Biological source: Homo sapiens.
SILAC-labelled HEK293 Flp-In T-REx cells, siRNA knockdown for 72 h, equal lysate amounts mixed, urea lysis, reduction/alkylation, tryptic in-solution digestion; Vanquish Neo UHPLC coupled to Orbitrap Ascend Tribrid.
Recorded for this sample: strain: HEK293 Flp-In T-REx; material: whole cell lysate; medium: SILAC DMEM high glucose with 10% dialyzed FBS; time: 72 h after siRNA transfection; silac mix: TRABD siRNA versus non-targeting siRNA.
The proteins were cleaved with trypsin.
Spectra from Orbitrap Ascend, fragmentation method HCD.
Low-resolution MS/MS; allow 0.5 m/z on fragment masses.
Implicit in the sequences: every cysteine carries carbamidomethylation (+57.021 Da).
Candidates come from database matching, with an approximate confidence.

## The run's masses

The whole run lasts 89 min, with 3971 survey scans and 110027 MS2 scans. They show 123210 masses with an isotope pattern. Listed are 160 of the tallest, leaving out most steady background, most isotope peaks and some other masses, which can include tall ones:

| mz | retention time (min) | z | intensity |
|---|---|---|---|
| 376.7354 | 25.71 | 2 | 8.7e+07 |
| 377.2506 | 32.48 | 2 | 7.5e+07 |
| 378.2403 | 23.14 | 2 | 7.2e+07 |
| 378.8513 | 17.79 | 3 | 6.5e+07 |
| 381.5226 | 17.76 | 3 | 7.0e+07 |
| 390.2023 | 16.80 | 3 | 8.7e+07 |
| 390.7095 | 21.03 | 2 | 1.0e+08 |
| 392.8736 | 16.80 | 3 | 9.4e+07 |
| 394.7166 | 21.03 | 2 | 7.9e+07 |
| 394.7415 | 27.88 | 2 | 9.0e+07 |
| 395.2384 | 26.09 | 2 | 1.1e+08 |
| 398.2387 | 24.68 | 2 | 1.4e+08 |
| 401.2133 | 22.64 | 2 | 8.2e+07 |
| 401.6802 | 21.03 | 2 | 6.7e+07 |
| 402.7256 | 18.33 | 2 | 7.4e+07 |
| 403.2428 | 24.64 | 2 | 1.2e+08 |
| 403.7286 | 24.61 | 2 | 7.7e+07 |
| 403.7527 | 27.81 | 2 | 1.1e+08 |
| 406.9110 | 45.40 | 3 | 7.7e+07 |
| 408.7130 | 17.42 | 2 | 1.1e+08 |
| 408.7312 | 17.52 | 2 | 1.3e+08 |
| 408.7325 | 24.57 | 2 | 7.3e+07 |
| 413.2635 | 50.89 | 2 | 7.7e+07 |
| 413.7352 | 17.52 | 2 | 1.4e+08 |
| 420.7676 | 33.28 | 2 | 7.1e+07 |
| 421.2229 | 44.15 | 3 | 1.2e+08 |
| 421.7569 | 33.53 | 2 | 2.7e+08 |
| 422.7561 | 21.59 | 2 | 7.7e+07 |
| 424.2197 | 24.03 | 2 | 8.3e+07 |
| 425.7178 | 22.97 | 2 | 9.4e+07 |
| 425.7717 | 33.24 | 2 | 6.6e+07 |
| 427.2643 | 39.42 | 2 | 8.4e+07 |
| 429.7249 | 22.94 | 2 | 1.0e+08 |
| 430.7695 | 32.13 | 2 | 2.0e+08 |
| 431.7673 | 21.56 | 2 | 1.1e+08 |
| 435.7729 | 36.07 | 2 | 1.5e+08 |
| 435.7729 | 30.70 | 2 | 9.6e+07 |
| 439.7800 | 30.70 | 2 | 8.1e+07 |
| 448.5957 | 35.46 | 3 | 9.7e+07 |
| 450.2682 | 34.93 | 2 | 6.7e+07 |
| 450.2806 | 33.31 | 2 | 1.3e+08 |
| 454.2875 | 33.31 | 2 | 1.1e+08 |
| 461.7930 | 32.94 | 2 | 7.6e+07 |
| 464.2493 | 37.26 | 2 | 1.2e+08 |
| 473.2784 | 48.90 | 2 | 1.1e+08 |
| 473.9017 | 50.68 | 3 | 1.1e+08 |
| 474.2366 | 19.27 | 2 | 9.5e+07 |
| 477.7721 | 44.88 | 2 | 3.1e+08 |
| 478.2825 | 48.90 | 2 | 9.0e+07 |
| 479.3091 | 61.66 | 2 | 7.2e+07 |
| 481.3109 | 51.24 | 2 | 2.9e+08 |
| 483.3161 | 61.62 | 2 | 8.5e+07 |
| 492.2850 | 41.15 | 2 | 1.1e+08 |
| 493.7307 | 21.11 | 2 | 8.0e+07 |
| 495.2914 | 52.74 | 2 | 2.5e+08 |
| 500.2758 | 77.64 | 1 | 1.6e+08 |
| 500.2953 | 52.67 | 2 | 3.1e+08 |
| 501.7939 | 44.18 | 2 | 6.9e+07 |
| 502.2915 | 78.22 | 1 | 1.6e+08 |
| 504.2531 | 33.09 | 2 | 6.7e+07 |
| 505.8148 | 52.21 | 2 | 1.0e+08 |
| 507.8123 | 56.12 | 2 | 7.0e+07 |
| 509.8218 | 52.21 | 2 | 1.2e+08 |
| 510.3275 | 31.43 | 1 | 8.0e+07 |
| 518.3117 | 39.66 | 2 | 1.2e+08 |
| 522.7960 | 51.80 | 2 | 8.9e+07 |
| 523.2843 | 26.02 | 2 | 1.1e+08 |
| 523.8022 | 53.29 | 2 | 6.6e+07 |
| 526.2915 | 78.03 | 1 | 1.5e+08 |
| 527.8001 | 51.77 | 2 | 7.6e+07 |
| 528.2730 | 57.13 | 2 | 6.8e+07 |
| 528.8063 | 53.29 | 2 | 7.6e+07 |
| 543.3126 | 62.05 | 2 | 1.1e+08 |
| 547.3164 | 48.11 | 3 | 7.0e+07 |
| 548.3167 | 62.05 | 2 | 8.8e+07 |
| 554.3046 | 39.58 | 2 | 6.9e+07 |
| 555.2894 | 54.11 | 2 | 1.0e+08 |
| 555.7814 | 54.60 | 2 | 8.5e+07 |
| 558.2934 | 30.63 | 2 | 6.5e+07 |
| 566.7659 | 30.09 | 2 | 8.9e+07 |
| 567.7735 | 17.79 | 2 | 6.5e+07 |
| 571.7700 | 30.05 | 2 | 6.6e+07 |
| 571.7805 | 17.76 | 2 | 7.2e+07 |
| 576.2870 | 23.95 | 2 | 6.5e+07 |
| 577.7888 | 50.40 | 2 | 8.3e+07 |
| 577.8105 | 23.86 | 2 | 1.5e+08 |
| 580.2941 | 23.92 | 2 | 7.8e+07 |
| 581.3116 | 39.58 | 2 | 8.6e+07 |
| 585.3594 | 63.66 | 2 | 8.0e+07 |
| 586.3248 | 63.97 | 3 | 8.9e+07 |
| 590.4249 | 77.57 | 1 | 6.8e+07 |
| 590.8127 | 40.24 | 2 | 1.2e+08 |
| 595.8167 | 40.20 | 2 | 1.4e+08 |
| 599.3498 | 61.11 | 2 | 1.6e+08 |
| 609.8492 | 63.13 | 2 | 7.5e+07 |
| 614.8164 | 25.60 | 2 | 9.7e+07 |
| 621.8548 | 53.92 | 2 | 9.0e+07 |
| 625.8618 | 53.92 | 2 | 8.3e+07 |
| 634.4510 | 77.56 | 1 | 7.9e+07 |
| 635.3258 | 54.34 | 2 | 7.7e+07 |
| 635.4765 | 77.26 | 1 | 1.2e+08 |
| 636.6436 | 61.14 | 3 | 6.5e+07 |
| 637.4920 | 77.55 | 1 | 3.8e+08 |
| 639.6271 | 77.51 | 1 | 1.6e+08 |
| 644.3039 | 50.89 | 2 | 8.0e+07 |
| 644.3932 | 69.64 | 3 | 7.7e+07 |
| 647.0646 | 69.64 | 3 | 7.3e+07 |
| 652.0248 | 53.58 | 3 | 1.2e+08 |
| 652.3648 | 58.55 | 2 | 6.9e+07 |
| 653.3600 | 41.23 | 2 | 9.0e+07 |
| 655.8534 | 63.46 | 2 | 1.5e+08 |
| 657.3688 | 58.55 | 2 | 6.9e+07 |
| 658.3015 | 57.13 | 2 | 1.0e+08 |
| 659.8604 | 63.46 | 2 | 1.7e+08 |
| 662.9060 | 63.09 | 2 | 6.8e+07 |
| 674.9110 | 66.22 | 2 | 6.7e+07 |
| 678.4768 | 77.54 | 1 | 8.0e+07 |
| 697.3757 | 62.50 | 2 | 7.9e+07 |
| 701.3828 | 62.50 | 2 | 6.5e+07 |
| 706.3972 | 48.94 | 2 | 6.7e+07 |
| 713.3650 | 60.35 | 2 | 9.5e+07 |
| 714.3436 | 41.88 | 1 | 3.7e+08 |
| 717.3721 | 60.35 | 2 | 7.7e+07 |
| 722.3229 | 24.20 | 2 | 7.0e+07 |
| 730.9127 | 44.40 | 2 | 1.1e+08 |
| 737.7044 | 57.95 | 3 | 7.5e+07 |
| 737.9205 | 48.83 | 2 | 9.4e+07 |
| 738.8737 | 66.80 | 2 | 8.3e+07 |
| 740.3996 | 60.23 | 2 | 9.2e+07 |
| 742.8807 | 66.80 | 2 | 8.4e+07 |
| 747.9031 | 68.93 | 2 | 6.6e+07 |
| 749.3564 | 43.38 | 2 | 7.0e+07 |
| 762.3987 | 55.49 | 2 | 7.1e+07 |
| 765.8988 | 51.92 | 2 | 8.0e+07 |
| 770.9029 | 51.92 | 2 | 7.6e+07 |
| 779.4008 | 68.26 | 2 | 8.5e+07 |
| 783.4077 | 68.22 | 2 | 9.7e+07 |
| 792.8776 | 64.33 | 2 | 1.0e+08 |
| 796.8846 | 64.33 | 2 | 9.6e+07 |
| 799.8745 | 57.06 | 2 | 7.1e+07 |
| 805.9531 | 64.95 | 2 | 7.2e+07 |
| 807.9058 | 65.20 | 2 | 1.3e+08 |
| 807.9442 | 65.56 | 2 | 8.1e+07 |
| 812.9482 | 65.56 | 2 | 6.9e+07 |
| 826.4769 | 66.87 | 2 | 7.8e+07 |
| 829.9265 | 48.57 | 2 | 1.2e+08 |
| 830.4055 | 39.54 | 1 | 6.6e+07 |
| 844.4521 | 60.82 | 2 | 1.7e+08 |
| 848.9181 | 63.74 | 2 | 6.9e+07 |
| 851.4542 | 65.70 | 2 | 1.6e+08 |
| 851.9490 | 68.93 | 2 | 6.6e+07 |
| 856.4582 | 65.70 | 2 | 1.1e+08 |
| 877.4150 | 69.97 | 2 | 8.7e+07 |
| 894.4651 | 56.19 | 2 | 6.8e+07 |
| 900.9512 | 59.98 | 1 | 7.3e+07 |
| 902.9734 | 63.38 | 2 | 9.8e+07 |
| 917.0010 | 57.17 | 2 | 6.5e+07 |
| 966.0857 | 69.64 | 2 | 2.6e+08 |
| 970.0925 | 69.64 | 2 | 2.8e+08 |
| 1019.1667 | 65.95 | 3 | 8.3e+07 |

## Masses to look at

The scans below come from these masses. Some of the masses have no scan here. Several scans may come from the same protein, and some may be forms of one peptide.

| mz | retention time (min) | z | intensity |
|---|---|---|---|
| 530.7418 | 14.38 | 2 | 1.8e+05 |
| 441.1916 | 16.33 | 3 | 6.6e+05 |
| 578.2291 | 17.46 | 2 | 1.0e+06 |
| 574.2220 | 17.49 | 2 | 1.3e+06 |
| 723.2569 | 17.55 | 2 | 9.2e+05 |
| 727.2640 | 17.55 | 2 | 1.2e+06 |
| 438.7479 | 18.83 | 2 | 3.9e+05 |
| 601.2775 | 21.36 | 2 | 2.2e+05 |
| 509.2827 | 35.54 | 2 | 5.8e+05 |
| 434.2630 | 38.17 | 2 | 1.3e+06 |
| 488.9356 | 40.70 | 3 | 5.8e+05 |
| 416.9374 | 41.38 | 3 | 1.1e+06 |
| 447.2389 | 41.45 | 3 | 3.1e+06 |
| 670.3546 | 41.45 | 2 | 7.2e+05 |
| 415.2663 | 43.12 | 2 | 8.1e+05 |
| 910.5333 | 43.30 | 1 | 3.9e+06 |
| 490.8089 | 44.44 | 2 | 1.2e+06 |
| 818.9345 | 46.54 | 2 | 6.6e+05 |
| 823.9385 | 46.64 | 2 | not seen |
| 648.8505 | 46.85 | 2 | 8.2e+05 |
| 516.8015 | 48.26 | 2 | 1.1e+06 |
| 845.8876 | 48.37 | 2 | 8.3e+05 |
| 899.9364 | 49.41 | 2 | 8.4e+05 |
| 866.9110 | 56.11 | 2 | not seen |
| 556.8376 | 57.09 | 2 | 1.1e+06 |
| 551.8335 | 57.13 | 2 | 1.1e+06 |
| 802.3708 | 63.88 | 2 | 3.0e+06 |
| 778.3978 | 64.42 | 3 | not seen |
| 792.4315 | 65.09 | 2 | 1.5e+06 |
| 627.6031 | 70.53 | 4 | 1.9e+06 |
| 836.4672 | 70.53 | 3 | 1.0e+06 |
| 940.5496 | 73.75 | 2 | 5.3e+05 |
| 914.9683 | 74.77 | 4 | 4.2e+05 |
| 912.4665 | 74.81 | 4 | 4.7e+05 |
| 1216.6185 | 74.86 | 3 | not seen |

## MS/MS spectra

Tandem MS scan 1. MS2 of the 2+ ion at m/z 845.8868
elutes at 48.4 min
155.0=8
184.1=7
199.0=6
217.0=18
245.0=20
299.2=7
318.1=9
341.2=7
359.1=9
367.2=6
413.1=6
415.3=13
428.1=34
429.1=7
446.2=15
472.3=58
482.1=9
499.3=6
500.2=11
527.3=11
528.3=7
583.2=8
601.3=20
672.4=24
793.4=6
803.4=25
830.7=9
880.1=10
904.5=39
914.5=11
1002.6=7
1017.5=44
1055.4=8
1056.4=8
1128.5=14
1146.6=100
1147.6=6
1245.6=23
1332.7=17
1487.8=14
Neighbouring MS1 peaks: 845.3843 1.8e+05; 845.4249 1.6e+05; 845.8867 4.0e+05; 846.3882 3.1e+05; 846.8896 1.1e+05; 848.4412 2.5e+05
Matched peaks: y1 155.0, a2 217.0, b2 245.0, y2 318.1, b3-H2O 341.2, b3 359.1, y3 415.3, b4-H2O 428.1, b4 446.2, y4 472.3, y9-H2O 2+ 500.2, b5-H2O 527.3, y5 601.3, y6 672.4, y7 803.4, y8 904.5, b9-NH3 1002.6, y9 1017.5, y10-H2O 1128.5, y10 1146.6, y10 isotope 1147.6, y11 1245.6, y12 1332.7
Sequence: DENSVELTMAEGPYK[Label:13C(6)15N(2)] (prob. 0.99)
Protein: Neutral alpha-glucosidase AB (GANAB, Q14697)

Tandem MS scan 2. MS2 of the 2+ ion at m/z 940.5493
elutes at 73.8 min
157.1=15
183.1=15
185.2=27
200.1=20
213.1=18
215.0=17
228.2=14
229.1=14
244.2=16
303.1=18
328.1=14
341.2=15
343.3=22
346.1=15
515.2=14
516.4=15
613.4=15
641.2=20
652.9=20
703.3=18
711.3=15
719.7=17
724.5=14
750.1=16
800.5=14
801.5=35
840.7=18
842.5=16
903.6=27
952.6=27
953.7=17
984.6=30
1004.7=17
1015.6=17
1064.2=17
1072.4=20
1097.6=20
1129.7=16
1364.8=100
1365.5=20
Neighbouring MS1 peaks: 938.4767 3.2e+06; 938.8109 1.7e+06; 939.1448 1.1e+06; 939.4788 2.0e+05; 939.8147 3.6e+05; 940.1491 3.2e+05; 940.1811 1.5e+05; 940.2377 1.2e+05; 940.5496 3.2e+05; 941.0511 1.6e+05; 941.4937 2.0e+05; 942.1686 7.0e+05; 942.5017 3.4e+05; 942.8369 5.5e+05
Matched peaks: y1 or a2 185.2, b2 213.1, b5 516.4, b6 613.4, y5 641.2, y8 984.6, y9 1097.6, y12 1364.8
Sequence: VLTMAPGLITLEIVPFR[Label:13C(6)15N(4)] (prob. 0.85)
Protein: Bifunctional 3'-phosphoadenosine 5'-phosphosulfate synthase 1 (PAPSS1, O43252)

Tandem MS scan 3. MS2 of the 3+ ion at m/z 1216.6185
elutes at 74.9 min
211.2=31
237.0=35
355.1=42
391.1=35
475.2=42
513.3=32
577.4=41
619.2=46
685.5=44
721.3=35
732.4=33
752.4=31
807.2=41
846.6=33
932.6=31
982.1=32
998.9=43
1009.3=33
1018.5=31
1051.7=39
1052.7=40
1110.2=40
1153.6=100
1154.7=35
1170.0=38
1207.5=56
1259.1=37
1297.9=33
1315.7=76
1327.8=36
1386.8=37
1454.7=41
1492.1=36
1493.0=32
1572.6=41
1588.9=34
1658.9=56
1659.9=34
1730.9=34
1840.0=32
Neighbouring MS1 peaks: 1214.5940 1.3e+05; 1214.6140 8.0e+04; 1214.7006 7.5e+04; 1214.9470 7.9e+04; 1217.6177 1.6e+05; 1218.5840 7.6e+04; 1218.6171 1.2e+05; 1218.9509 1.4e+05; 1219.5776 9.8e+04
Matched peaks: none made
Sequence: no peptide assigned

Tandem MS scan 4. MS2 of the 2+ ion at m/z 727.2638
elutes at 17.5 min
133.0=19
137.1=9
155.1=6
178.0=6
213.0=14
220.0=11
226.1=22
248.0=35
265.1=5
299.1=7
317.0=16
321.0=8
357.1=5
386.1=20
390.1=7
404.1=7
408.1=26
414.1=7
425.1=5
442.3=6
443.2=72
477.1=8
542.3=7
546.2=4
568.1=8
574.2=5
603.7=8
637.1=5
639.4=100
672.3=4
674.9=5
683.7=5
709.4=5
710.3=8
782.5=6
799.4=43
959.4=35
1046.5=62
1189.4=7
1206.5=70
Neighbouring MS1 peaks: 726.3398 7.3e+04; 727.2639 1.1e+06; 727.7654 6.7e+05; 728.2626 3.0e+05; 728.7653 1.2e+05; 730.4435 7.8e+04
Matched peaks: y1-H2O 137.1, y1 155.1, a2 220.0, y2 226.1, b2 248.0, y3 386.1, b3-H2O 390.1, b3 408.1, y4 443.2, b4-H2O 477.1, y5 542.3, y10 2+ 603.7, b5-H2O 637.1, y6 639.4, y11-H2O 2+ 674.9, y7 799.4, y8 959.4, y9 1046.5, y10-NH3 1189.4, y10 1206.5
Sequence: SCCSCCPVGCAK[Label:13C(6)15N(2)] (prob. 0.99)
Protein: Metallothionein-2 (MT2A, P02795) (or a close relative)

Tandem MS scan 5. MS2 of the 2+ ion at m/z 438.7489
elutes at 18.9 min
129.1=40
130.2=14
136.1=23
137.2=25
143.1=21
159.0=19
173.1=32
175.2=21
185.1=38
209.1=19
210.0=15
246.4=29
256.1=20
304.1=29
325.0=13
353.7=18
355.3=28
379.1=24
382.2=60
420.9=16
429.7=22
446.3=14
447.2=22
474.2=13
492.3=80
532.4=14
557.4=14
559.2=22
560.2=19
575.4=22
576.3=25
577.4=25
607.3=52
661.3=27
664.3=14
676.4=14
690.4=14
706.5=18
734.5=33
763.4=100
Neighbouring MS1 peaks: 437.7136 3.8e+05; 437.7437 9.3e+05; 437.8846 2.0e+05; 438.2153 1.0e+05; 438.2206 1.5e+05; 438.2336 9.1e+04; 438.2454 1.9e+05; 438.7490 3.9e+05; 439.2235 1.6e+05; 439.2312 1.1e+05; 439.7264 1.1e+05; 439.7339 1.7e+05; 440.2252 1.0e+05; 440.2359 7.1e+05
Matched peaks: a2 143.1, y1 185.1, y2 256.1, y6 2+ 353.7, y3 355.3, y7 2+ 382.2, p-H2O 2+ 429.7, y4 492.3, y5 607.3, y6 706.5, y7 763.4
Sequence: IGVDHVAR[Label:13C(6)15N(4)] (prob. 0.99)
Protein: COP9 signalosome complex subunit 6 (COPS6, Q7L5N1)

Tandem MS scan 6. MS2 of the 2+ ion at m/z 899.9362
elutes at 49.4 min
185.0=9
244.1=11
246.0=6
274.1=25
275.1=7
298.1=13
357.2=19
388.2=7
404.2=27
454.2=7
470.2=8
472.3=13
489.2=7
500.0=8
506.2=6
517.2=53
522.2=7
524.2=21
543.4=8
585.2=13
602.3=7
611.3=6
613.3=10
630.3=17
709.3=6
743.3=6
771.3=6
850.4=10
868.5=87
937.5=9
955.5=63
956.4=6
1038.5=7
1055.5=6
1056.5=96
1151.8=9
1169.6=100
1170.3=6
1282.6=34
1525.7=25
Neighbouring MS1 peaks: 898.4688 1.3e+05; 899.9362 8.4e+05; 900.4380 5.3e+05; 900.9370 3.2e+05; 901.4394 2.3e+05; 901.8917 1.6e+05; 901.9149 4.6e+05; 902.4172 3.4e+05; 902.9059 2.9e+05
Matched peaks: y1 185.0, a2 246.0, b2 274.1, y2 298.1, b3 388.2, a4 489.2, b4-NH3 500.0, y4-H2O 506.2, b4 517.2, y4 524.2, y10 2+ 585.2, a5 602.3, y5 611.3, b5-NH3 613.3, b5 630.3, b6 743.3, y6 771.3, y7-H2O 850.4, y7 868.5, y8-H2O 937.5, y8 955.5, y8 isotope 956.4, y9-H2O 1038.5, y9 1056.5, y10 1169.6, y11 1282.6, y13 1525.7
Sequence: ICNEILTSPCSPEIR[Label:13C(6)15N(4)] (prob. 0.99)
Protein: Condensin complex subunit 3 (NCAPG, Q9BPX3)

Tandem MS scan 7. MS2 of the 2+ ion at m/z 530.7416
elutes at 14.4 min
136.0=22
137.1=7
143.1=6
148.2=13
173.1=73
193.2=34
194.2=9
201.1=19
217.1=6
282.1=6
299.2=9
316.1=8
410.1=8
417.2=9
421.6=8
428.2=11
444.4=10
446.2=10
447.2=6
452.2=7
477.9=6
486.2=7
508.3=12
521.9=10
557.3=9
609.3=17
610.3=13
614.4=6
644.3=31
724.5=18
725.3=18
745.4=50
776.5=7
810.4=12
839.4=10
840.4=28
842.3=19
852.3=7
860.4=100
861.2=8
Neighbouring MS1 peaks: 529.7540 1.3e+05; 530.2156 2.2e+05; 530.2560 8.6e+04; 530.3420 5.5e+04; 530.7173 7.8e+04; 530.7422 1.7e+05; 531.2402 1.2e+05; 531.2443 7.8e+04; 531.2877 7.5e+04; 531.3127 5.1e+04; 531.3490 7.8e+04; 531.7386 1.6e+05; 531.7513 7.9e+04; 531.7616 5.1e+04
Matched peaks: a2 173.1, b2 201.1, y3-NH3 282.1, y3 299.2, b3 316.1, y4-H2O 410.1, b4 417.2, y4 428.2, b5-H2O 486.2, p-H2O 2+ 521.9, y5 557.3, y6 644.3, y7 745.4, y8-H2O 842.3, y8 860.4, y8 isotope 861.2
Sequence: SLDTSEEGGR[Label:13C(6)15N(4)] (prob. 0.99)
Protein: Condensin complex subunit 3 (NCAPG, Q9BPX3)

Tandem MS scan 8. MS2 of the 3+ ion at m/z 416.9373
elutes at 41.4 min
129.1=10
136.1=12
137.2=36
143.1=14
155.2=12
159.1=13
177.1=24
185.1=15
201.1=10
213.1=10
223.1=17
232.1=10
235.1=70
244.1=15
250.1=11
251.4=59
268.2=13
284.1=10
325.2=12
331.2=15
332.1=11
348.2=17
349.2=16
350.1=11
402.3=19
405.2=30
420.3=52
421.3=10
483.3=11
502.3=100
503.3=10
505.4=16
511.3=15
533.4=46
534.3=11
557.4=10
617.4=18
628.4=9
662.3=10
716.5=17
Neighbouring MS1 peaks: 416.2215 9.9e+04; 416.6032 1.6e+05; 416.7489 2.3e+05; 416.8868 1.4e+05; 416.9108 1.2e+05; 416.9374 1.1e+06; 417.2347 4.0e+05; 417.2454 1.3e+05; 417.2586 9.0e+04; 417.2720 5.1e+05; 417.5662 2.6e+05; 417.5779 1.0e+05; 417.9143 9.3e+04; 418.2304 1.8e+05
Matched peaks: y1-H2O 137.2, y1 155.2, b2 or y2-H2O 250.1, y2 268.2, b3-H2O 331.2, b4-H2O 402.3, y3 405.2, b4 420.3, b4 isotope 421.3, y4 502.3, y4 isotope 503.3, b5 533.4, b5 isotope 534.3, y5 617.4, y6 716.5
Sequence: K[Label:13C(6)15N(2)]LVAIVDPHIK[Label:13C(6)15N(2)] (prob. 0.99)
Protein: Neutral alpha-glucosidase AB (GANAB, Q14697)

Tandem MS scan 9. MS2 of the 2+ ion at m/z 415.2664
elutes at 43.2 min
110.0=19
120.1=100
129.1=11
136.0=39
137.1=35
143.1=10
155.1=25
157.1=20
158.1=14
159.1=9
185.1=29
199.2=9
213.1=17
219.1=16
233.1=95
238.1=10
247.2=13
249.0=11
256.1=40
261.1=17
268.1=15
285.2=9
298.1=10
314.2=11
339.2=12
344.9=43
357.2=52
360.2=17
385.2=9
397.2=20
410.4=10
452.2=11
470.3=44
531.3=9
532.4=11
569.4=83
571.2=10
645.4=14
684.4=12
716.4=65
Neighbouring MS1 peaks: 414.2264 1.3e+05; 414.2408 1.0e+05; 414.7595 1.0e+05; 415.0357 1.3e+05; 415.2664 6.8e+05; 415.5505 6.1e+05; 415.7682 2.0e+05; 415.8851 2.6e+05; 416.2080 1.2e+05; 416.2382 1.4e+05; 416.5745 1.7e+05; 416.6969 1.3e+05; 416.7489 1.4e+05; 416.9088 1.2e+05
Matched peaks: imm F 120.1, y1 155.1, a2 233.1, y2-H2O 238.1, y2 256.1, b2 261.1, y5 2+ 285.2, y3-H2O 339.2, y3 357.2, b3 360.2, y4 470.3, y5 569.4, y6 716.4
Sequence: LFVLTTK[Label:13C(6)15N(2)] (prob. 0.99)
Protein: NudC domain-containing protein 1 (NUDCD1, Q96RS6)

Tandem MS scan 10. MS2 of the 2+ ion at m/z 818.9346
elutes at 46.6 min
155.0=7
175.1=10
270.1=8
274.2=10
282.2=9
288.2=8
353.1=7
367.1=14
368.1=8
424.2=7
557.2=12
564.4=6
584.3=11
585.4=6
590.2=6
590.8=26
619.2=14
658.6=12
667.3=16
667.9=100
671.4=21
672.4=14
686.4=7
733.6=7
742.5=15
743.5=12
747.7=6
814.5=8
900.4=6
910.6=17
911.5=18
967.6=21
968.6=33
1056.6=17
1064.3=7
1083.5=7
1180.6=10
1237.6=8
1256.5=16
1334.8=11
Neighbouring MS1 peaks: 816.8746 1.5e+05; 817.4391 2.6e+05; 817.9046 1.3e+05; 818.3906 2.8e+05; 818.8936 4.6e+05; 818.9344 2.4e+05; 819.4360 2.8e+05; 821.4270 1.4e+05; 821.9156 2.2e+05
Matched peaks: y1 175.1, y2 274.2, b3 282.2, a4 353.1, y5 557.2, b6-NH3 564.4, y8 900.4, y10 1056.6, y12 1256.5
Sequence: APIVTVGVNNDPADVR (prob. 0.90)
Protein: Condensin complex subunit 3 (NCAPG, Q9BPX3)

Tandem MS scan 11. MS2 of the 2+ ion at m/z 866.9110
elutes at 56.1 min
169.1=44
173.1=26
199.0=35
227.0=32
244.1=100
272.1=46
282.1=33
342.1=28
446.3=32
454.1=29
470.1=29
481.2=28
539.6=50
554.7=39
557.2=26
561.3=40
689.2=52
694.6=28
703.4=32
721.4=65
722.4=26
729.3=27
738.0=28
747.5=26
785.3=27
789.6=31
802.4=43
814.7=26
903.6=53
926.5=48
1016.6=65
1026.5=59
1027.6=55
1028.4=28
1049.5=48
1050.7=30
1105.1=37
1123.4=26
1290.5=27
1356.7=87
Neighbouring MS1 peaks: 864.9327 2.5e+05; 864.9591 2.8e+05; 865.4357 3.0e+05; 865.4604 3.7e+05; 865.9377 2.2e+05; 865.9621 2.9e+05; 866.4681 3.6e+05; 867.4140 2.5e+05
Matched peaks: a2 173.1, y3 446.3, b5 557.2, y4 561.3, y5 689.2, y6-NH3 785.3, y6 802.4, y7 903.6, y8 1016.6, b9-H2O 1026.5, y10 1290.5
Sequence: EALENCITLQDFNR[Label:13C(6)15N(4)] (prob. 0.99)
Protein: Condensin complex subunit 3 (NCAPG, Q9BPX3)

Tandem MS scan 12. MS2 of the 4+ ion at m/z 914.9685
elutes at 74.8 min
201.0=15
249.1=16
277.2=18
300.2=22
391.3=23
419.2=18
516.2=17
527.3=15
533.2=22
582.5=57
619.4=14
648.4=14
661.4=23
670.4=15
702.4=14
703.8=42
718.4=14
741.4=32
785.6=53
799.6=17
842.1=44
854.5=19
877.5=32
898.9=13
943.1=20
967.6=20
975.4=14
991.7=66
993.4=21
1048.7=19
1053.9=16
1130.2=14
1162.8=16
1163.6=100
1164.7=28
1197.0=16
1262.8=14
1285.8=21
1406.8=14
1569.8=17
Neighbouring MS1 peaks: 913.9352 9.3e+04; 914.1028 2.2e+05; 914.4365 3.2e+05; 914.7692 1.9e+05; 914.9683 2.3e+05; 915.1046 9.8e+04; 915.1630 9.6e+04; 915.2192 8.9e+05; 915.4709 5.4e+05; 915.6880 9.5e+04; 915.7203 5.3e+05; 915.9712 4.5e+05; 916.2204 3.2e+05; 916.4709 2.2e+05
Matched peaks: a2 249.1, b2 277.2, b3 391.3, y3 419.2, y4 533.2, y10 2+ 582.5, b5 619.4, y18 3+ 661.4, y5 670.4, y13 2+ 703.8, b6 718.4, y6 741.4, y14 2+ 785.6, y15 2+ 842.1, y7 854.5, y16 2+ 877.5, y17 2+ 943.1, y8 967.6, y18 2+ 991.7, b8 993.4, y19 2+ 1048.7, y20 2+ 1130.2, y10 1163.6, y10 isotope 1164.7, y11 1262.8, y13 1406.8, y14 1569.8
Sequence: LYNLDVFQYELYNPMALYGSVPVLLAHNPHR[Label:13C(6)15N(4)] (prob. 0.99)
Protein: Neutral alpha-glucosidase AB (GANAB, Q14697)

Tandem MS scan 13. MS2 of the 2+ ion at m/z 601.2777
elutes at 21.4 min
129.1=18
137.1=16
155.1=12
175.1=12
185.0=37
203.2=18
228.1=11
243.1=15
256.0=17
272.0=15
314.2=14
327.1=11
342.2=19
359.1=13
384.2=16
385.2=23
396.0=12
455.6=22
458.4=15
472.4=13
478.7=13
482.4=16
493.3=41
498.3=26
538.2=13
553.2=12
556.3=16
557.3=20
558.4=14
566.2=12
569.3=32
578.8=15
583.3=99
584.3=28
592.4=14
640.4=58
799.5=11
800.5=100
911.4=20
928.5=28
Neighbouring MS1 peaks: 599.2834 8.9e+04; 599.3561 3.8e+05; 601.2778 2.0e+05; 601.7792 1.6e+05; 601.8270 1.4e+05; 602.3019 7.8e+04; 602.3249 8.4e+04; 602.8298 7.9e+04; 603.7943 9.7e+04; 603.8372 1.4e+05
Matched peaks: a2 175.1, b2-H2O or y1 185.0, b2 203.2, b3-H2O 256.0, y2 314.2, b4-H2O 384.2, y3 385.2, y4 498.3, y5 569.3, p-H2O 2+ 592.4, y6 640.4, b8-H2O 799.5, y7 800.5, y8-NH3 911.4, y8 928.5
Sequence: DSAQCAAIAER[Label:13C(6)15N(4)] (prob. 0.99)
Protein: NudC domain-containing protein 1 (NUDCD1, Q96RS6)

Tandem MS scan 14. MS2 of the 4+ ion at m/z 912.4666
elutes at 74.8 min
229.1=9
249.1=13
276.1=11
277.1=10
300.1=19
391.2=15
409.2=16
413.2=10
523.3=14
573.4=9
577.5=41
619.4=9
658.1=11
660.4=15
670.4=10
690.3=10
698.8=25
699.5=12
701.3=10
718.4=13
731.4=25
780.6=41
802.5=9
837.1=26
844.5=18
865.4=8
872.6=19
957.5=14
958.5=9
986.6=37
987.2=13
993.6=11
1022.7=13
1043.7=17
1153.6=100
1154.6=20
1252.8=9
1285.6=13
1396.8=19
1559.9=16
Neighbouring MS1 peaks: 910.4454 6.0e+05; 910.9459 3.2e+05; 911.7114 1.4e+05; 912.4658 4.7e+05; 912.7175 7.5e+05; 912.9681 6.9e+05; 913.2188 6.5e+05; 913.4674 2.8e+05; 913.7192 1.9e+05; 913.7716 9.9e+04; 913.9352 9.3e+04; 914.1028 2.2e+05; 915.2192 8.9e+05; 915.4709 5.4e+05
Against scan 12, the neutral mass is about 10.01 Da lighter. The peaks in common include that scan's b3, b5, b6 and b8. Moved by the same mass: scan 12's y3 to 409.2, y4 to 523.3, y5 to 660.4, y6 to 731.4, y7 to 844.5.
Matched peaks: a2 249.1, b3 391.2, y3 409.2, y4 523.3, y10 2+ 577.5, b5 619.4, y18 3+ 658.1, y5 660.4, y12 2+ 670.4, y13 2+ 698.8, b6-NH3 701.3, b6 718.4, y6 731.4, y14 2+ 780.6, y15 2+ 837.1, y7 844.5, b7 865.4, y16 2+ 872.6, y8 957.5, y8 isotope 958.5, y18 2+ 986.6, b8 993.6, y19 2+ 1043.7, y10 1153.6, y11 1252.8, b10 1285.6, y13 1396.8, y14 1559.9
Sequence: LYNLDVFQYELYNPMALYGSVPVLLAHNPHR (prob. 0.99)
Protein: Neutral alpha-glucosidase AB (GANAB, Q14697)

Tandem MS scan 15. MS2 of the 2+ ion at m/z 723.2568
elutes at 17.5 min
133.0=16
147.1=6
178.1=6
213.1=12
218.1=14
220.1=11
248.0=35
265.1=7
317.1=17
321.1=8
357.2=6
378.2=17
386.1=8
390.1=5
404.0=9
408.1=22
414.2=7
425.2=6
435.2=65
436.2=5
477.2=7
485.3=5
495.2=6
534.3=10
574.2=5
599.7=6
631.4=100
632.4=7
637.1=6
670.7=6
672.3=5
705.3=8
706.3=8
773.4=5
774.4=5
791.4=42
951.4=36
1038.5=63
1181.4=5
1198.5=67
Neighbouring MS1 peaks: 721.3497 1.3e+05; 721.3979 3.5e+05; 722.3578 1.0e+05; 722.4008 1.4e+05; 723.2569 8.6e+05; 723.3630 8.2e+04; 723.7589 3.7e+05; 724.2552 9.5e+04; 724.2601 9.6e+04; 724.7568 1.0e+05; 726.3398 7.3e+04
Against scan 4, the neutral mass is about 8.01 Da lighter. Shared peaks include that scan's b2 and b3. Shifted by that mass: that scan's y1 to 147.1, y2 to 218.1, y3 to 378.2, y4 to 435.2, y5 to 534.3.
Matched peaks: y1 147.1, y2 218.1, a2 220.1, b2 248.0, y3 378.2, b3-H2O 390.1, b3 408.1, y4 435.2, y4 isotope 436.2, b4-H2O 477.2, b4 495.2, y5 534.3, y10 2+ 599.7, y6 631.4, y6 isotope 632.4, b5-H2O 637.1, y11-H2O 2+ 670.7, y7-H2O 773.4, y7-NH3 774.4, y7 791.4, y8 951.4, y9 1038.5, y10-NH3 1181.4, y10 1198.5
Sequence: SCCSCCPVGCAK (prob. 0.99)
Protein: Metallothionein-2 (MT2A, P02795) (or a close relative)

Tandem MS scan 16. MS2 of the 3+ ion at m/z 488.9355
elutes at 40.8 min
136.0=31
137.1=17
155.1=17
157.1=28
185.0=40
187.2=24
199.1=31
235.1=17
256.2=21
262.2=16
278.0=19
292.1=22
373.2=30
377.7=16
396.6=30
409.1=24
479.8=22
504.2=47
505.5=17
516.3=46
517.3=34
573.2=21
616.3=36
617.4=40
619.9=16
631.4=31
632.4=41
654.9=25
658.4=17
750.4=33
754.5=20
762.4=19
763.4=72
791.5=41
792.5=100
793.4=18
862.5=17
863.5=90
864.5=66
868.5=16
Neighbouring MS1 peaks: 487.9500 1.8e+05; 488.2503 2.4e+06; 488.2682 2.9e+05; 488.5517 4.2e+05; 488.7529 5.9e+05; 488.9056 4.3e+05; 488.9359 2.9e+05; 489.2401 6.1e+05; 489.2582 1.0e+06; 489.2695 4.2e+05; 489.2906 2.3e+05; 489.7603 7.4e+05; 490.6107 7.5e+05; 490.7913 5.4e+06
Matched peaks: imm Y 136.0, y1 155.1, a2 199.1, y2 256.2, y5 2+ 373.2, y9 2+ 619.9
Sequence: IIIDK[Label:13C(6)15N(2)]EYYYTK[Label:13C(6)15N(2)] (prob. 0.50); RYLLQPLGDFSR (prob. 0.05)
Different peptides fit this precursor.
Protein: COP9 signalosome complex subunit 6 (COPS6, Q7L5N1), if the peptide is right

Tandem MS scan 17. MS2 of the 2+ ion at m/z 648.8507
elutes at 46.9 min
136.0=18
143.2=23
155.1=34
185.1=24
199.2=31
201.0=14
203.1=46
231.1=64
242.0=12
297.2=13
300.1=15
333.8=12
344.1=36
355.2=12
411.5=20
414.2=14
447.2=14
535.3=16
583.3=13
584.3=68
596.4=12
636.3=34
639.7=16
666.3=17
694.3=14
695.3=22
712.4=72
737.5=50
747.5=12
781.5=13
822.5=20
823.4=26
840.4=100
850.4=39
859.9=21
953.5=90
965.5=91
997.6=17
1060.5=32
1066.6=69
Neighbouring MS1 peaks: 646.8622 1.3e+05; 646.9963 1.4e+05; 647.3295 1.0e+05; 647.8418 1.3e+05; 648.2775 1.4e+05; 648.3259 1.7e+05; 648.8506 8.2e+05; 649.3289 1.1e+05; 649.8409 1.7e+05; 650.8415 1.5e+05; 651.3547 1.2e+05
Matched peaks: y1 185.1, a2 203.1, b2 231.1, y2 300.1, b3 344.1, y3 414.2, y5 584.3, p-H2O 2+ 639.7, y6-H2O 694.3, y6-NH3 or b6-H2O 695.3, y6 712.4, y7-H2O 822.5, y7-NH3 823.4, y7 840.4, y8 953.5, b9 997.6, y9 1066.6
Sequence: VMLLQQGLNDR[Label:13C(6)15N(4)] (prob. 0.99)
Protein: Condensin complex subunit 3 (NCAPG, Q9BPX3)

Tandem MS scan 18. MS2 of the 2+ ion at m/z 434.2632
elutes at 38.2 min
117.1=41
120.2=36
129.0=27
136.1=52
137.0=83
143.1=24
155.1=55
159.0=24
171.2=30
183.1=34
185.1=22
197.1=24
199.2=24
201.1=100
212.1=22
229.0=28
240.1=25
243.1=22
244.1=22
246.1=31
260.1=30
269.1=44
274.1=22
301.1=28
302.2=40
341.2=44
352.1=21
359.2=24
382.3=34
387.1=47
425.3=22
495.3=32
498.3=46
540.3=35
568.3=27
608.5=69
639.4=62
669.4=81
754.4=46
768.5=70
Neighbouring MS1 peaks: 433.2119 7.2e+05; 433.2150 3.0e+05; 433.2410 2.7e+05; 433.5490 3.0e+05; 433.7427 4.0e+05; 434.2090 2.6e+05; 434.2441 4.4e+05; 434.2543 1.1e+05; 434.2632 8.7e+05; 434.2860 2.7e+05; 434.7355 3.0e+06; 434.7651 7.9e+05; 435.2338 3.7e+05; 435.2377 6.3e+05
Matched peaks: y1-H2O 137.0, y1 155.1, b2-NH3 243.1, b2 260.1, y2 269.1, y3 382.3, p-H2O 2+ 425.3, y4 495.3, y5 608.5, y6 768.5
Sequence: VCLLINK[Label:13C(6)15N(2)] (prob. 0.99)
Protein: Condensin complex subunit 3 (NCAPG, Q9BPX3) (or a close relative)

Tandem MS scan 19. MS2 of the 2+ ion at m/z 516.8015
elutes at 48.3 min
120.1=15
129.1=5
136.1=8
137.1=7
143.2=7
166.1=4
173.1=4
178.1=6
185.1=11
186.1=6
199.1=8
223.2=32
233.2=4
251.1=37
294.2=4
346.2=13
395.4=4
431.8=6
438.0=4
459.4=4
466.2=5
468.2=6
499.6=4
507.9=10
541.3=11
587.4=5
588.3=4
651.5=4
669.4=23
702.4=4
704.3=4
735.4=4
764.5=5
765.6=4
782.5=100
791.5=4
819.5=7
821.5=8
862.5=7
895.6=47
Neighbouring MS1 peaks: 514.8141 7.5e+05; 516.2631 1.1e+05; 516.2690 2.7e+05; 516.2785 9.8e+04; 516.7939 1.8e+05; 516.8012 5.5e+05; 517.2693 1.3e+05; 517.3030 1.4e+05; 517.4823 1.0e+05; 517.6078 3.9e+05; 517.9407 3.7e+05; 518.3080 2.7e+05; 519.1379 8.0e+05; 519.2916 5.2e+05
Matched peaks: y1 185.1, a2 223.2, b2-H2O 233.2, b2 251.1, b3-H2O 346.2, p-H2O 2+ 507.9, y4 541.3, y5 669.4, b6 735.4, y6-H2O 764.5, y6 782.5, y7 895.6
Sequence: HLLQGWLR[Label:13C(6)15N(4)] (prob. 0.99)
Protein: Condensin complex subunit 3 (NCAPG, Q9BPX3)

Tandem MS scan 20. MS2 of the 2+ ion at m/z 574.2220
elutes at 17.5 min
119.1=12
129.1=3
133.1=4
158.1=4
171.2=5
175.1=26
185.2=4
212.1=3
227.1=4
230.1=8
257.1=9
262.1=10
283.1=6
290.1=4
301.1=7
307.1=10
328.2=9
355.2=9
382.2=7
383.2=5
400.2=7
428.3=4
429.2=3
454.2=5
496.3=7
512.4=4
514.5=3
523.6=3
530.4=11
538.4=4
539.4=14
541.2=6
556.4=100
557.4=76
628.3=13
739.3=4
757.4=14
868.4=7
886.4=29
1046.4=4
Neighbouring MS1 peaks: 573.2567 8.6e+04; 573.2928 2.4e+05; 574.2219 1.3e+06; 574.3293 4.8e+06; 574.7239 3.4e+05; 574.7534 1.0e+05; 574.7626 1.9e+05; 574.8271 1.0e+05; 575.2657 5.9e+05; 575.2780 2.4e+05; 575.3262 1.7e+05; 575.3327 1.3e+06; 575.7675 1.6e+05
Matched peaks: y1-H2O 129.1, b2 262.1, y2-NH3 290.1, y2 307.1, y3 454.2, y8 2+ 523.6, y4 541.2, y5 628.3, y6-H2O 739.3, y6 757.4, y7-H2O 868.4, y7 886.4, y8 1046.4
Sequence: TCEESSFCK (prob. 0.99)
Protein: Neutral alpha-glucosidase AB (GANAB, Q14697)

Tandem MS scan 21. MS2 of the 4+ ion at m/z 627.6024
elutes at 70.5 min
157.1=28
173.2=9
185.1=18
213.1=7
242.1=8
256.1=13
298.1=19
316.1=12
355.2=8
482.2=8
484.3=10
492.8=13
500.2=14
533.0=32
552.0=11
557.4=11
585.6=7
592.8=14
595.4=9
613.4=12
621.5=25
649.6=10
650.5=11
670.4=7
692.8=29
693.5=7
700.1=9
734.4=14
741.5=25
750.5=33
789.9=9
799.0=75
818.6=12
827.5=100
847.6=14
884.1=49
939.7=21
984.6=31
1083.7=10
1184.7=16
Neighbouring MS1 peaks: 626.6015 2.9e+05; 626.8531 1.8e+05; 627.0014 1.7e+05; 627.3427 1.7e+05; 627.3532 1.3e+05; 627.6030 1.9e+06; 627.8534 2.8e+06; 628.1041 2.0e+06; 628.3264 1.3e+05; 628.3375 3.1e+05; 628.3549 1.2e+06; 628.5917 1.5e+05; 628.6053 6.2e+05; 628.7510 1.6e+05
Matched peaks: a2 157.1, b2 185.1, y2 256.1, b3 298.1, y3 355.2, b5-H2O 482.2, y4 484.3, y8 2+ 492.8, b5 500.2, y14 3+ 533.0, y15 3+ 552.0, y10 2+ 592.8, b6-H2O 595.4, b6 613.4, y5 621.5, y11 2+ 649.6, y18 3+ 670.4, y12 2+ 692.8, y6 734.4, b7 741.5, y13 2+ 750.5, y14-H2O 2+ 789.9, y14 2+ 799.0, y15-H2O 2+ 818.6, y15 2+ 827.5, y7 847.6, y16 2+ 884.1, y8 984.6, y9 1083.7, y10 1184.7
Sequence: ALLDSLQLGPDSLTVHLIHEVTK[Label:13C(6)15N(2)] (prob. 0.99)
Protein: Neutral alpha-glucosidase AB (GANAB, Q14697)

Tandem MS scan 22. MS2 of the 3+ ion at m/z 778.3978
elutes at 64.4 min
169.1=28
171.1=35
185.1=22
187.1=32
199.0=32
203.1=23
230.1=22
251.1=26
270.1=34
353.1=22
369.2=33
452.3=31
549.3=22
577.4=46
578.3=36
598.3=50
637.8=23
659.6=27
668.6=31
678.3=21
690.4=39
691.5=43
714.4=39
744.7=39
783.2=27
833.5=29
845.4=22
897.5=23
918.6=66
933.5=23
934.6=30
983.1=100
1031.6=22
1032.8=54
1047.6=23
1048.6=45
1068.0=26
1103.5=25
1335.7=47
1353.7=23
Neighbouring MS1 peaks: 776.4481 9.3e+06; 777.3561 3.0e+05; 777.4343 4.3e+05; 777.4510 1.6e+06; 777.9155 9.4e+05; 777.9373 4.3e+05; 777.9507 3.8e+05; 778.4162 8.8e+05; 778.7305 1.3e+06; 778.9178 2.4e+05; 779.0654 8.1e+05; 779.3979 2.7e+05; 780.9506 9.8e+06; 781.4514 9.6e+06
Matched peaks: a2 171.1, y3 2+ or b4 2+ 185.1, b2 199.0, b3 270.1, y3 or b4 369.2, y20 3+ 744.7, y13 2+ 783.2, y14 2+ 833.5, y16 2+ or b17 2+ 918.6, y17 2+ or b18 2+ 983.1, y18 2+ 1032.8, y19 2+ 1068.0
Sequence: TPAVEGLTEAEEEELR[Label:13C(6)15N(4)]AELTK[Label:13C(6)15N(2)] (prob. 0.90)
Protein: Tumor protein D54 (TPD52L2, O43399)

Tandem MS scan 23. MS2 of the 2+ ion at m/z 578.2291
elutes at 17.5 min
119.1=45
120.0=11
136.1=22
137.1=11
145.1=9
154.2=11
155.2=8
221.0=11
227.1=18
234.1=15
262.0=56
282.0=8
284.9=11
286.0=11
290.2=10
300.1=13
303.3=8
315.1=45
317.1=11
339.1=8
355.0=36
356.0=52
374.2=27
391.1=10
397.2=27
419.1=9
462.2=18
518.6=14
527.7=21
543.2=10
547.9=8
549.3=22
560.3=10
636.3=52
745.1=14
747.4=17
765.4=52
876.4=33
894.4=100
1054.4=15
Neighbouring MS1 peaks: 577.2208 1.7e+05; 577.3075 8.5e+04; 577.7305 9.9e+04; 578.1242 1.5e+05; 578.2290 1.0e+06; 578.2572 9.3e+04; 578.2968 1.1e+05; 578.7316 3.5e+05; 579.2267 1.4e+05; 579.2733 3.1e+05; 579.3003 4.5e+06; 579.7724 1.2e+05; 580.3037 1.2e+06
Compared with scan 20, the neutral mass is about 8.01 Da heavier. The peaks in common include that scan's b2. Moved by the same mass: scan 20's y2 to 315.1, y3 to 462.2, y4 to 549.3, y5 to 636.3, y6 to 765.4.
Matched peaks: imm F 120.0, y1 155.2, a2 234.1, b2 262.0, y2 315.1, y6-H2O 2+ or b3-NH3 374.2, b3 391.1, y3 462.2, y8 2+ 527.7, y4 549.3, y5 636.3, y6-H2O 747.4, y6 765.4, y7 894.4, y8 1054.4
Sequence: TCEESSFCK[Label:13C(6)15N(2)] (prob. 0.99)
Protein: Neutral alpha-glucosidase AB (GANAB, Q14697)

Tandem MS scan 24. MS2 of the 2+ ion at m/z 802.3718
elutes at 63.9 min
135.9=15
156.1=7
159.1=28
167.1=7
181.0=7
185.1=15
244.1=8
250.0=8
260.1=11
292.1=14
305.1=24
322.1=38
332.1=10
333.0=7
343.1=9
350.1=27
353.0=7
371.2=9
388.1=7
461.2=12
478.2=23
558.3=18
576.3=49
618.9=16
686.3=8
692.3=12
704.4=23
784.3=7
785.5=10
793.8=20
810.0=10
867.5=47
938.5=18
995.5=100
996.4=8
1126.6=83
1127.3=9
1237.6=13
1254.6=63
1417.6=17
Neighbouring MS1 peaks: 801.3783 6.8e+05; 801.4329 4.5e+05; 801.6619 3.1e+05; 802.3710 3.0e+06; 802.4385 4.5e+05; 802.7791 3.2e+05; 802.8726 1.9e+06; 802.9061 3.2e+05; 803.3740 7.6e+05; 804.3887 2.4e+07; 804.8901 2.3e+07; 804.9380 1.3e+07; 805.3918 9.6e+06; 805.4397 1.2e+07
Matched peaks: y1-H2O 167.1, y1 185.1, a2 322.1, b2-H2O or y2 332.1, b2 350.1, b3-NH3 461.2, b3 478.2, y4-H2O 558.3, y4 576.3, y5-H2O 686.3, y5 704.4, y6 867.5, y7 938.5, y8 995.5, y8 isotope 996.4, y9 1126.6, y10-NH3 1237.6, y10 1254.6, y11 1417.6
Sequence: WYQMGAYQPFFR[Label:13C(6)15N(4)] (prob. 0.99)
Protein: Neutral alpha-glucosidase AB (GANAB, Q14697)

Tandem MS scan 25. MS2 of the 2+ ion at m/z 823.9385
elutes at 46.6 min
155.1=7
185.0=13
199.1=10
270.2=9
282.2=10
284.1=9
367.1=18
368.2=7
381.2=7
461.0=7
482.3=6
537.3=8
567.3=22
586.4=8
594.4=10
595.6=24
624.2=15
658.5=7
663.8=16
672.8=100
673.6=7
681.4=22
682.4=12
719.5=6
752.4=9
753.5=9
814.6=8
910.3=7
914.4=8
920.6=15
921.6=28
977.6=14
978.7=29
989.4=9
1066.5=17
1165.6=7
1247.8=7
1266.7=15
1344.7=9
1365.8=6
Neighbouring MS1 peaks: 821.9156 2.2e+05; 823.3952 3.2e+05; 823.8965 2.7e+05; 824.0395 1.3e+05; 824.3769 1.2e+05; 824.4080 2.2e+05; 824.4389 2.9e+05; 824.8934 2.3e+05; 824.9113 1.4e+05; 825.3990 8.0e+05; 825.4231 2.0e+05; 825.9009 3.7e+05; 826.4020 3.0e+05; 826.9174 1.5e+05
Relative to scan 10, this peptide measures about 10.01 Da heavier. Recurring here: scan 10's b3. Shifted by that mass: scan 10's y1 to 185.0, y2 to 284.1, y5 to 567.3, y8 to 910.3, y10 to 1066.5.
Matched peaks: y1 185.0, b3 282.2, y2 284.1, b5 482.3, y5 567.3, b8-H2O 719.5, y8 910.3, y10 1066.5, y11 1165.6, y12 1266.7, y13 1365.8
Sequence: APIVTVGVNNDPADVR[Label:13C(6)15N(4)] (prob. 0.99)
Protein: Condensin complex subunit 3 (NCAPG, Q9BPX3)

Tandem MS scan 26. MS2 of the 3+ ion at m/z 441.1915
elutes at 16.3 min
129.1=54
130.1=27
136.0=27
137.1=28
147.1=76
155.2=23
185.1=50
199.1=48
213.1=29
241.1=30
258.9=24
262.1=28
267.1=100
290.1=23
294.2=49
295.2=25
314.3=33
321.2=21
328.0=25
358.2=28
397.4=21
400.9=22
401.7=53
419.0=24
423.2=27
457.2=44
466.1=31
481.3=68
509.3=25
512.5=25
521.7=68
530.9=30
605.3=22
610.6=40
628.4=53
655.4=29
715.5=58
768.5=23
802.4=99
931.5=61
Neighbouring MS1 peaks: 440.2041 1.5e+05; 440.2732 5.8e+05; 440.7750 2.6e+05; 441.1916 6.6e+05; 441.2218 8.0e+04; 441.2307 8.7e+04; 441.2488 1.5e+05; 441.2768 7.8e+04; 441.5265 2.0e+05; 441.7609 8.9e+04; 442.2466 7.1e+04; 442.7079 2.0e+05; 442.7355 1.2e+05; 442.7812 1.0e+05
Relative to scan 23, this peptide measures about 166.11 Da heavier. Recurring here: that scan's b2. Moved by the same mass: scan 23's y1 to 321.2 (y2 here), y2 to 481.3 (y3 here), y3 to 628.4 (y4 here), y4 to 715.5 (y5 here), y5 to 802.4 (y6 here).
Matched peaks: y1 185.1, b2 262.1, y2 321.2, y5 2+ 358.2, y6 2+ 401.7, y7 2+ 466.1, y3 481.3, y8 2+ 530.9, y9 2+ 610.6, y4 628.4, y5 715.5, y6 802.4, y7 931.5
Sequence: TCEESSFCK[Label:13C(6)15N(2)]R[Label:13C(6)15N(4)] (prob. 0.99)
Protein: Neutral alpha-glucosidase AB (GANAB, Q14697)

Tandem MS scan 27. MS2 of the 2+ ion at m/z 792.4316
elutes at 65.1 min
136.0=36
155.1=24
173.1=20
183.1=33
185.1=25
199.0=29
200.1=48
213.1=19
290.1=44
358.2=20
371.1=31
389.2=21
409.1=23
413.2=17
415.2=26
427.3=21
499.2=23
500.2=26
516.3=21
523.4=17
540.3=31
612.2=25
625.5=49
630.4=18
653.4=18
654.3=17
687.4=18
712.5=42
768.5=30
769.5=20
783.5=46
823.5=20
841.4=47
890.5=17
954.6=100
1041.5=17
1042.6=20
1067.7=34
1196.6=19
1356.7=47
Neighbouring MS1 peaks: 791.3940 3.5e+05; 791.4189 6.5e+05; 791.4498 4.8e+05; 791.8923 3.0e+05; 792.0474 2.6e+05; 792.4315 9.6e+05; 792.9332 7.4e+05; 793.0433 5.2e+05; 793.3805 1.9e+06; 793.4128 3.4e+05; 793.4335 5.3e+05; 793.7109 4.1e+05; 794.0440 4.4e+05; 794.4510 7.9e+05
Matched peaks: y1 155.1, a2 200.1, b3-NH3 371.1, y3 415.2, b4-H2O 499.2, b4-NH3 500.2, b5-H2O 612.2, y5 625.5, b5 630.4, y6 712.5, p-H2O 2+ 783.5, y7-H2O 823.5, y7 841.4, y8 954.6, y9 1067.7, y10 1196.6, y11 1356.7
Sequence: QVCEIIESPLFLK[Label:13C(6)15N(2)] (prob. 0.99)
Protein: COP9 signalosome complex subunit 6 (COPS6, Q7L5N1)

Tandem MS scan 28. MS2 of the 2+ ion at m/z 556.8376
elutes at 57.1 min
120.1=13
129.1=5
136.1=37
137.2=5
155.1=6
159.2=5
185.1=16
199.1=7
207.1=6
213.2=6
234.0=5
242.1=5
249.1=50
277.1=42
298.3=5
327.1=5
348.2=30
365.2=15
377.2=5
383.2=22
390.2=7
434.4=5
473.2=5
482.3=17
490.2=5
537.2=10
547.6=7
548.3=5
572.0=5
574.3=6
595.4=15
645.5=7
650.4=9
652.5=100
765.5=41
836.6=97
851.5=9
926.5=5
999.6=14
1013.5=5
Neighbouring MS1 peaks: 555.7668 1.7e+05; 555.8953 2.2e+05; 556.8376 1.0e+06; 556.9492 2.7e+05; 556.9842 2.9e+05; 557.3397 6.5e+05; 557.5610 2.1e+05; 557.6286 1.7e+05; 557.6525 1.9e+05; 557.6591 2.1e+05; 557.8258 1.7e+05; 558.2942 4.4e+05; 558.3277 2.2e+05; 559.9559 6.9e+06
Matched peaks: imm Y 136.1, y1 185.1, a2 249.1, b2 277.1, y5 2+ 298.3, b3 348.2, y3-H2O 365.2, y3 383.2, y4 482.3, y5 595.4, y6 652.5, y7 765.5, y8 836.6, y9 999.6
Sequence: LYALGLVPTR[Label:13C(6)15N(4)] (prob. 0.99)
Protein: U3 small nucleolar ribonucleoprotein protein IMP3 (IMP3, Q9NV31)

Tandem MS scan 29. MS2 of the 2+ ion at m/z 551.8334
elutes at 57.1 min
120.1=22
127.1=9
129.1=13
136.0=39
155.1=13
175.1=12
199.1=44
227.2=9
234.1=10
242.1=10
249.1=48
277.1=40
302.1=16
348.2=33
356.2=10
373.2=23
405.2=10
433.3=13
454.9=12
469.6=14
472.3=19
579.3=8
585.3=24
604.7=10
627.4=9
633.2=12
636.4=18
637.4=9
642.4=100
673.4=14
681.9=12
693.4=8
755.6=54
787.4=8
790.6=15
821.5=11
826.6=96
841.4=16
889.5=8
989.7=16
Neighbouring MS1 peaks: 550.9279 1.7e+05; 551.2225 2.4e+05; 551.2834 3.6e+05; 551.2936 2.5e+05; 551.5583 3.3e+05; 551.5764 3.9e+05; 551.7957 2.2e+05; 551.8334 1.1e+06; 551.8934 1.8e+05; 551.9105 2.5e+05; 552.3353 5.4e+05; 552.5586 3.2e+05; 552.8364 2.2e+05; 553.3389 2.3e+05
Against scan 28, this peptide measures about 10.01 Da lighter. Recurring here: that scan's b2 and b3. Moved by the same mass: that scan's y1 to 175.1, y3 to 373.2, y4 to 472.3, y5 to 585.3, y6 to 642.4.
Matched peaks: imm Y 136.0, y1 175.1, a2 249.1, b2 277.1, b3 348.2, y3-NH3 356.2, y3 373.2, a4 433.3, y4 472.3, y5 585.3, y6 642.4, y7 755.6, y8 826.6, y9 989.7
Sequence: LYALGLVPTR (prob. 0.99)
Protein: U3 small nucleolar ribonucleoprotein protein IMP3 (IMP3, Q9NV31)

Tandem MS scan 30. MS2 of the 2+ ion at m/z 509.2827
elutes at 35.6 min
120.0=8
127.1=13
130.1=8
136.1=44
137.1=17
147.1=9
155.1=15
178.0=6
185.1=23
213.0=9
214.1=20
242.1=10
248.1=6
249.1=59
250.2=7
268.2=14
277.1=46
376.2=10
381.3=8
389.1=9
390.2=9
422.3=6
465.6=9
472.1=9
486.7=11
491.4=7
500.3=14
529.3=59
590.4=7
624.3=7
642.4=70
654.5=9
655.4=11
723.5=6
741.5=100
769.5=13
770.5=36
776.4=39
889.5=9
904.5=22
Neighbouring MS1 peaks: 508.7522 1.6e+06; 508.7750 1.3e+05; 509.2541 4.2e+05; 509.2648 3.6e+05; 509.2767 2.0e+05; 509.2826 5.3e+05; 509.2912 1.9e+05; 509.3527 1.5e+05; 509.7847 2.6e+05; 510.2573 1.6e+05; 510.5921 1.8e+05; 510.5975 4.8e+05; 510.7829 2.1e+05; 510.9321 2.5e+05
Matched peaks: imm Y 136.1, y1 185.1, a2 249.1, b2 277.1, b3 376.2, y4 472.1, p-H2O 2+ 500.3, y5 529.3, y6-H2O 624.3, y6 642.4, y7-H2O 723.5, y7 741.5, y8 904.5
Sequence: LYVIGTGER[Label:13C(6)15N(4)] (prob. 0.99)
Protein: NudC domain-containing protein 1 (NUDCD1, Q96RS6)

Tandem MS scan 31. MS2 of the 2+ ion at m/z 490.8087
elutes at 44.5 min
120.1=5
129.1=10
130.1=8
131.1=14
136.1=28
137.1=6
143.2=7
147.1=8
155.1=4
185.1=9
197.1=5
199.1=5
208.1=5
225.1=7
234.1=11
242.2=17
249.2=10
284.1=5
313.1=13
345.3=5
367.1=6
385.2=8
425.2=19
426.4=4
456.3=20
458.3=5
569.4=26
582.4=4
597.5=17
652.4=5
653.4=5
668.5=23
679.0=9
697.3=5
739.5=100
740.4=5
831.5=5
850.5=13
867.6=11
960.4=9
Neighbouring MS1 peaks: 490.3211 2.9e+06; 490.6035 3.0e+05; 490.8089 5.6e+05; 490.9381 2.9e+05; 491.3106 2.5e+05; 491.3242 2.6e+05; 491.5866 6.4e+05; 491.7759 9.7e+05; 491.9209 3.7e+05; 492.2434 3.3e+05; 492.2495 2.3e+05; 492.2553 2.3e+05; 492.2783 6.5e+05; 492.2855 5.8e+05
Matched peaks: y1 185.1, b2-NH3 225.1, b2 242.2, b3 313.1, y3 385.2, y8-H2O 2+ 425.2, y4 456.3, y5 569.4, y6 668.5, y7 739.5, y7 isotope 740.4, y8-NH3 850.5, y8 867.6
Sequence: IQAVLALSR[Label:13C(6)15N(4)] (prob. 0.99)
Protein: Condensin complex subunit 3 (NCAPG, Q9BPX3)

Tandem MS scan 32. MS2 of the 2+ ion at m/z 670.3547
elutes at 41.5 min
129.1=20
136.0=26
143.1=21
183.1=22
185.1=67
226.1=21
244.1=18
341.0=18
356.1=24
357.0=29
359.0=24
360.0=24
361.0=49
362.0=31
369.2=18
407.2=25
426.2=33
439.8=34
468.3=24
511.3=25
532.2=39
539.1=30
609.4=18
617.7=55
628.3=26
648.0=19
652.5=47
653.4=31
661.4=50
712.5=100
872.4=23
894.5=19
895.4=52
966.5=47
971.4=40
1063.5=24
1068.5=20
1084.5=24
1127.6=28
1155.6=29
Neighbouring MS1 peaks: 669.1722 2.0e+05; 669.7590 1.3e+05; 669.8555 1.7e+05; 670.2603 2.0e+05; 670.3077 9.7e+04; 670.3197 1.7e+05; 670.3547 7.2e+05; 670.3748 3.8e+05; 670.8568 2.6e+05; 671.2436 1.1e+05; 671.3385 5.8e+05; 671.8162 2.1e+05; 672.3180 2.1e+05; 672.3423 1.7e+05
Matched peaks: y1 185.1, y6 2+ 357.0, y3 369.2, y7 2+ 439.8, y4 468.3, b6 628.3, p-H2O 2+ 661.4, y6 712.5, b8 872.4, b9 971.4, b10 1084.5, a11 1127.6, b11 1155.6
Sequence: SGGMER[Label:13C(6)15N(4)]PFVLAR[Label:13C(6)15N(4)] (prob. 0.99)
Protein: Neutral alpha-glucosidase AB (GANAB, Q14697)

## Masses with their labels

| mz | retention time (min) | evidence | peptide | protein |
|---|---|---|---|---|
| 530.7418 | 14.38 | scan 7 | SLDTSEEGGR[Label:13C(6)15N(4)] | NCAPG |
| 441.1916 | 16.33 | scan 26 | TCEESSFCK[Label:13C(6)15N(2)]R[Label:13C(6)15N(4)] | GANAB |
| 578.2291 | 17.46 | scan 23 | TCEESSFCK[Label:13C(6)15N(2)] | GANAB |
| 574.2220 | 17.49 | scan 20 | TCEESSFCK | GANAB |
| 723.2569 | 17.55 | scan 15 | SCCSCCPVGCAK | MT2A (or a close relative) |
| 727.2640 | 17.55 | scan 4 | SCCSCCPVGCAK[Label:13C(6)15N(2)] | MT2A (or a close relative) |
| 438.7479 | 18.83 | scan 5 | IGVDHVAR[Label:13C(6)15N(4)] | COPS6 |
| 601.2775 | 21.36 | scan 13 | DSAQCAAIAER[Label:13C(6)15N(4)] | NUDCD1 |
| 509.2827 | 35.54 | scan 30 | LYVIGTGER[Label:13C(6)15N(4)] | NUDCD1 |
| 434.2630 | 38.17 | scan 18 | VCLLINK[Label:13C(6)15N(2)] | NCAPG (or a close relative) |
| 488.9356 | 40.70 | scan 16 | IIIDK[Label:13C(6)15N(2)]EYYYTK[Label:13C(6)15N(2)] (only a guess) | COPS6, if the peptide is right |
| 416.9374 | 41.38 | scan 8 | K[Label:13C(6)15N(2)]LVAIVDPHIK[Label:13C(6)15N(2)] | GANAB |
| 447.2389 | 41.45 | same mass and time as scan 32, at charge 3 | SGGMER[Label:13C(6)15N(4)]PFVLAR[Label:13C(6)15N(4)] | GANAB |
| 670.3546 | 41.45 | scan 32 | SGGMER[Label:13C(6)15N(4)]PFVLAR[Label:13C(6)15N(4)] | GANAB |
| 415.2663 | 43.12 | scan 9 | LFVLTTK[Label:13C(6)15N(2)] | NUDCD1 |
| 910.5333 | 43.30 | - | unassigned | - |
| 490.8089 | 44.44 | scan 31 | IQAVLALSR[Label:13C(6)15N(4)] | NCAPG |
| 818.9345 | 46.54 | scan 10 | APIVTVGVNNDPADVR | NCAPG |
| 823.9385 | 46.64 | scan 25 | APIVTVGVNNDPADVR[Label:13C(6)15N(4)] | NCAPG |
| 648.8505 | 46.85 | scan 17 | VMLLQQGLNDR[Label:13C(6)15N(4)] | NCAPG |
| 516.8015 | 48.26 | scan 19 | HLLQGWLR[Label:13C(6)15N(4)] | NCAPG |
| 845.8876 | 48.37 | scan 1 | DENSVELTMAEGPYK[Label:13C(6)15N(2)] | GANAB |
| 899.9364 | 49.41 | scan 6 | ICNEILTSPCSPEIR[Label:13C(6)15N(4)] | NCAPG |
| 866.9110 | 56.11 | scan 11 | EALENCITLQDFNR[Label:13C(6)15N(4)] | NCAPG |
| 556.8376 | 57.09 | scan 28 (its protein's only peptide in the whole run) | LYALGLVPTR[Label:13C(6)15N(4)] | IMP3 (rests on one peptide) |
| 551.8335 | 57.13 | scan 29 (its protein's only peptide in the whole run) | LYALGLVPTR | IMP3 (rests on one peptide) |
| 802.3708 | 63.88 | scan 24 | WYQMGAYQPFFR[Label:13C(6)15N(4)] | GANAB |
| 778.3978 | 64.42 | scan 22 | TPAVEGLTEAEEEELR[Label:13C(6)15N(4)]AELTK[Label:13C(6)15N(2)] | TPD52L2 |
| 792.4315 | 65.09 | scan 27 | QVCEIIESPLFLK[Label:13C(6)15N(2)] | COPS6 |
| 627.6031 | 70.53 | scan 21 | ALLDSLQLGPDSLTVHLIHEVTK[Label:13C(6)15N(2)] | GANAB |
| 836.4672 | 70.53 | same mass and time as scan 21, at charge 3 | ALLDSLQLGPDSLTVHLIHEVTK[Label:13C(6)15N(2)] | GANAB |
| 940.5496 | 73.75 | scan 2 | VLTMAPGLITLEIVPFR[Label:13C(6)15N(4)] | PAPSS1 |
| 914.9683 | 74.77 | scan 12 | LYNLDVFQYELYNPMALYGSVPVLLAHNPHR[Label:13C(6)15N(4)] | GANAB |
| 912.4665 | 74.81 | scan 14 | LYNLDVFQYELYNPMALYGSVPVLLAHNPHR | GANAB |
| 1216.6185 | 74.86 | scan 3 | unassigned | - |

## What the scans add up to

- Scans 1, 8, 12, 14, 20, 21, 23, 24, 26 and 32: 8 peptides of Neutral alpha-glucosidase AB (GANAB, Q14697). These scans cover residues 40-49, 62-84, 134-148, 279-309, 462-472, 591-602 and 663-674 of its 944 residues.
- Scans 5 and 27: 2 peptides of COP9 signalosome complex subunit 6 (COPS6, Q7L5N1). These scans cover residues 141-153 and 198-205 of its 327 residues. Scan 16 may belong here too.
- Scans 6, 7, 10, 11, 17, 18, 19, 25 and 31: 8 peptides of Condensin complex subunit 3 (NCAPG, Q9BPX3). These scans cover residues 118-124, 160-168, 247-257, 268-275, 411-420, 471-486, 504-517 and 834-848 of its 1015 residues. 1 of the peptides could also come from a close relative.
- Scans 9, 13 and 30: 3 peptides of NudC domain-containing protein 1 (NUDCD1, Q96RS6). These scans cover residues 136-144, 372-382 and 566-572 of its 583 residues.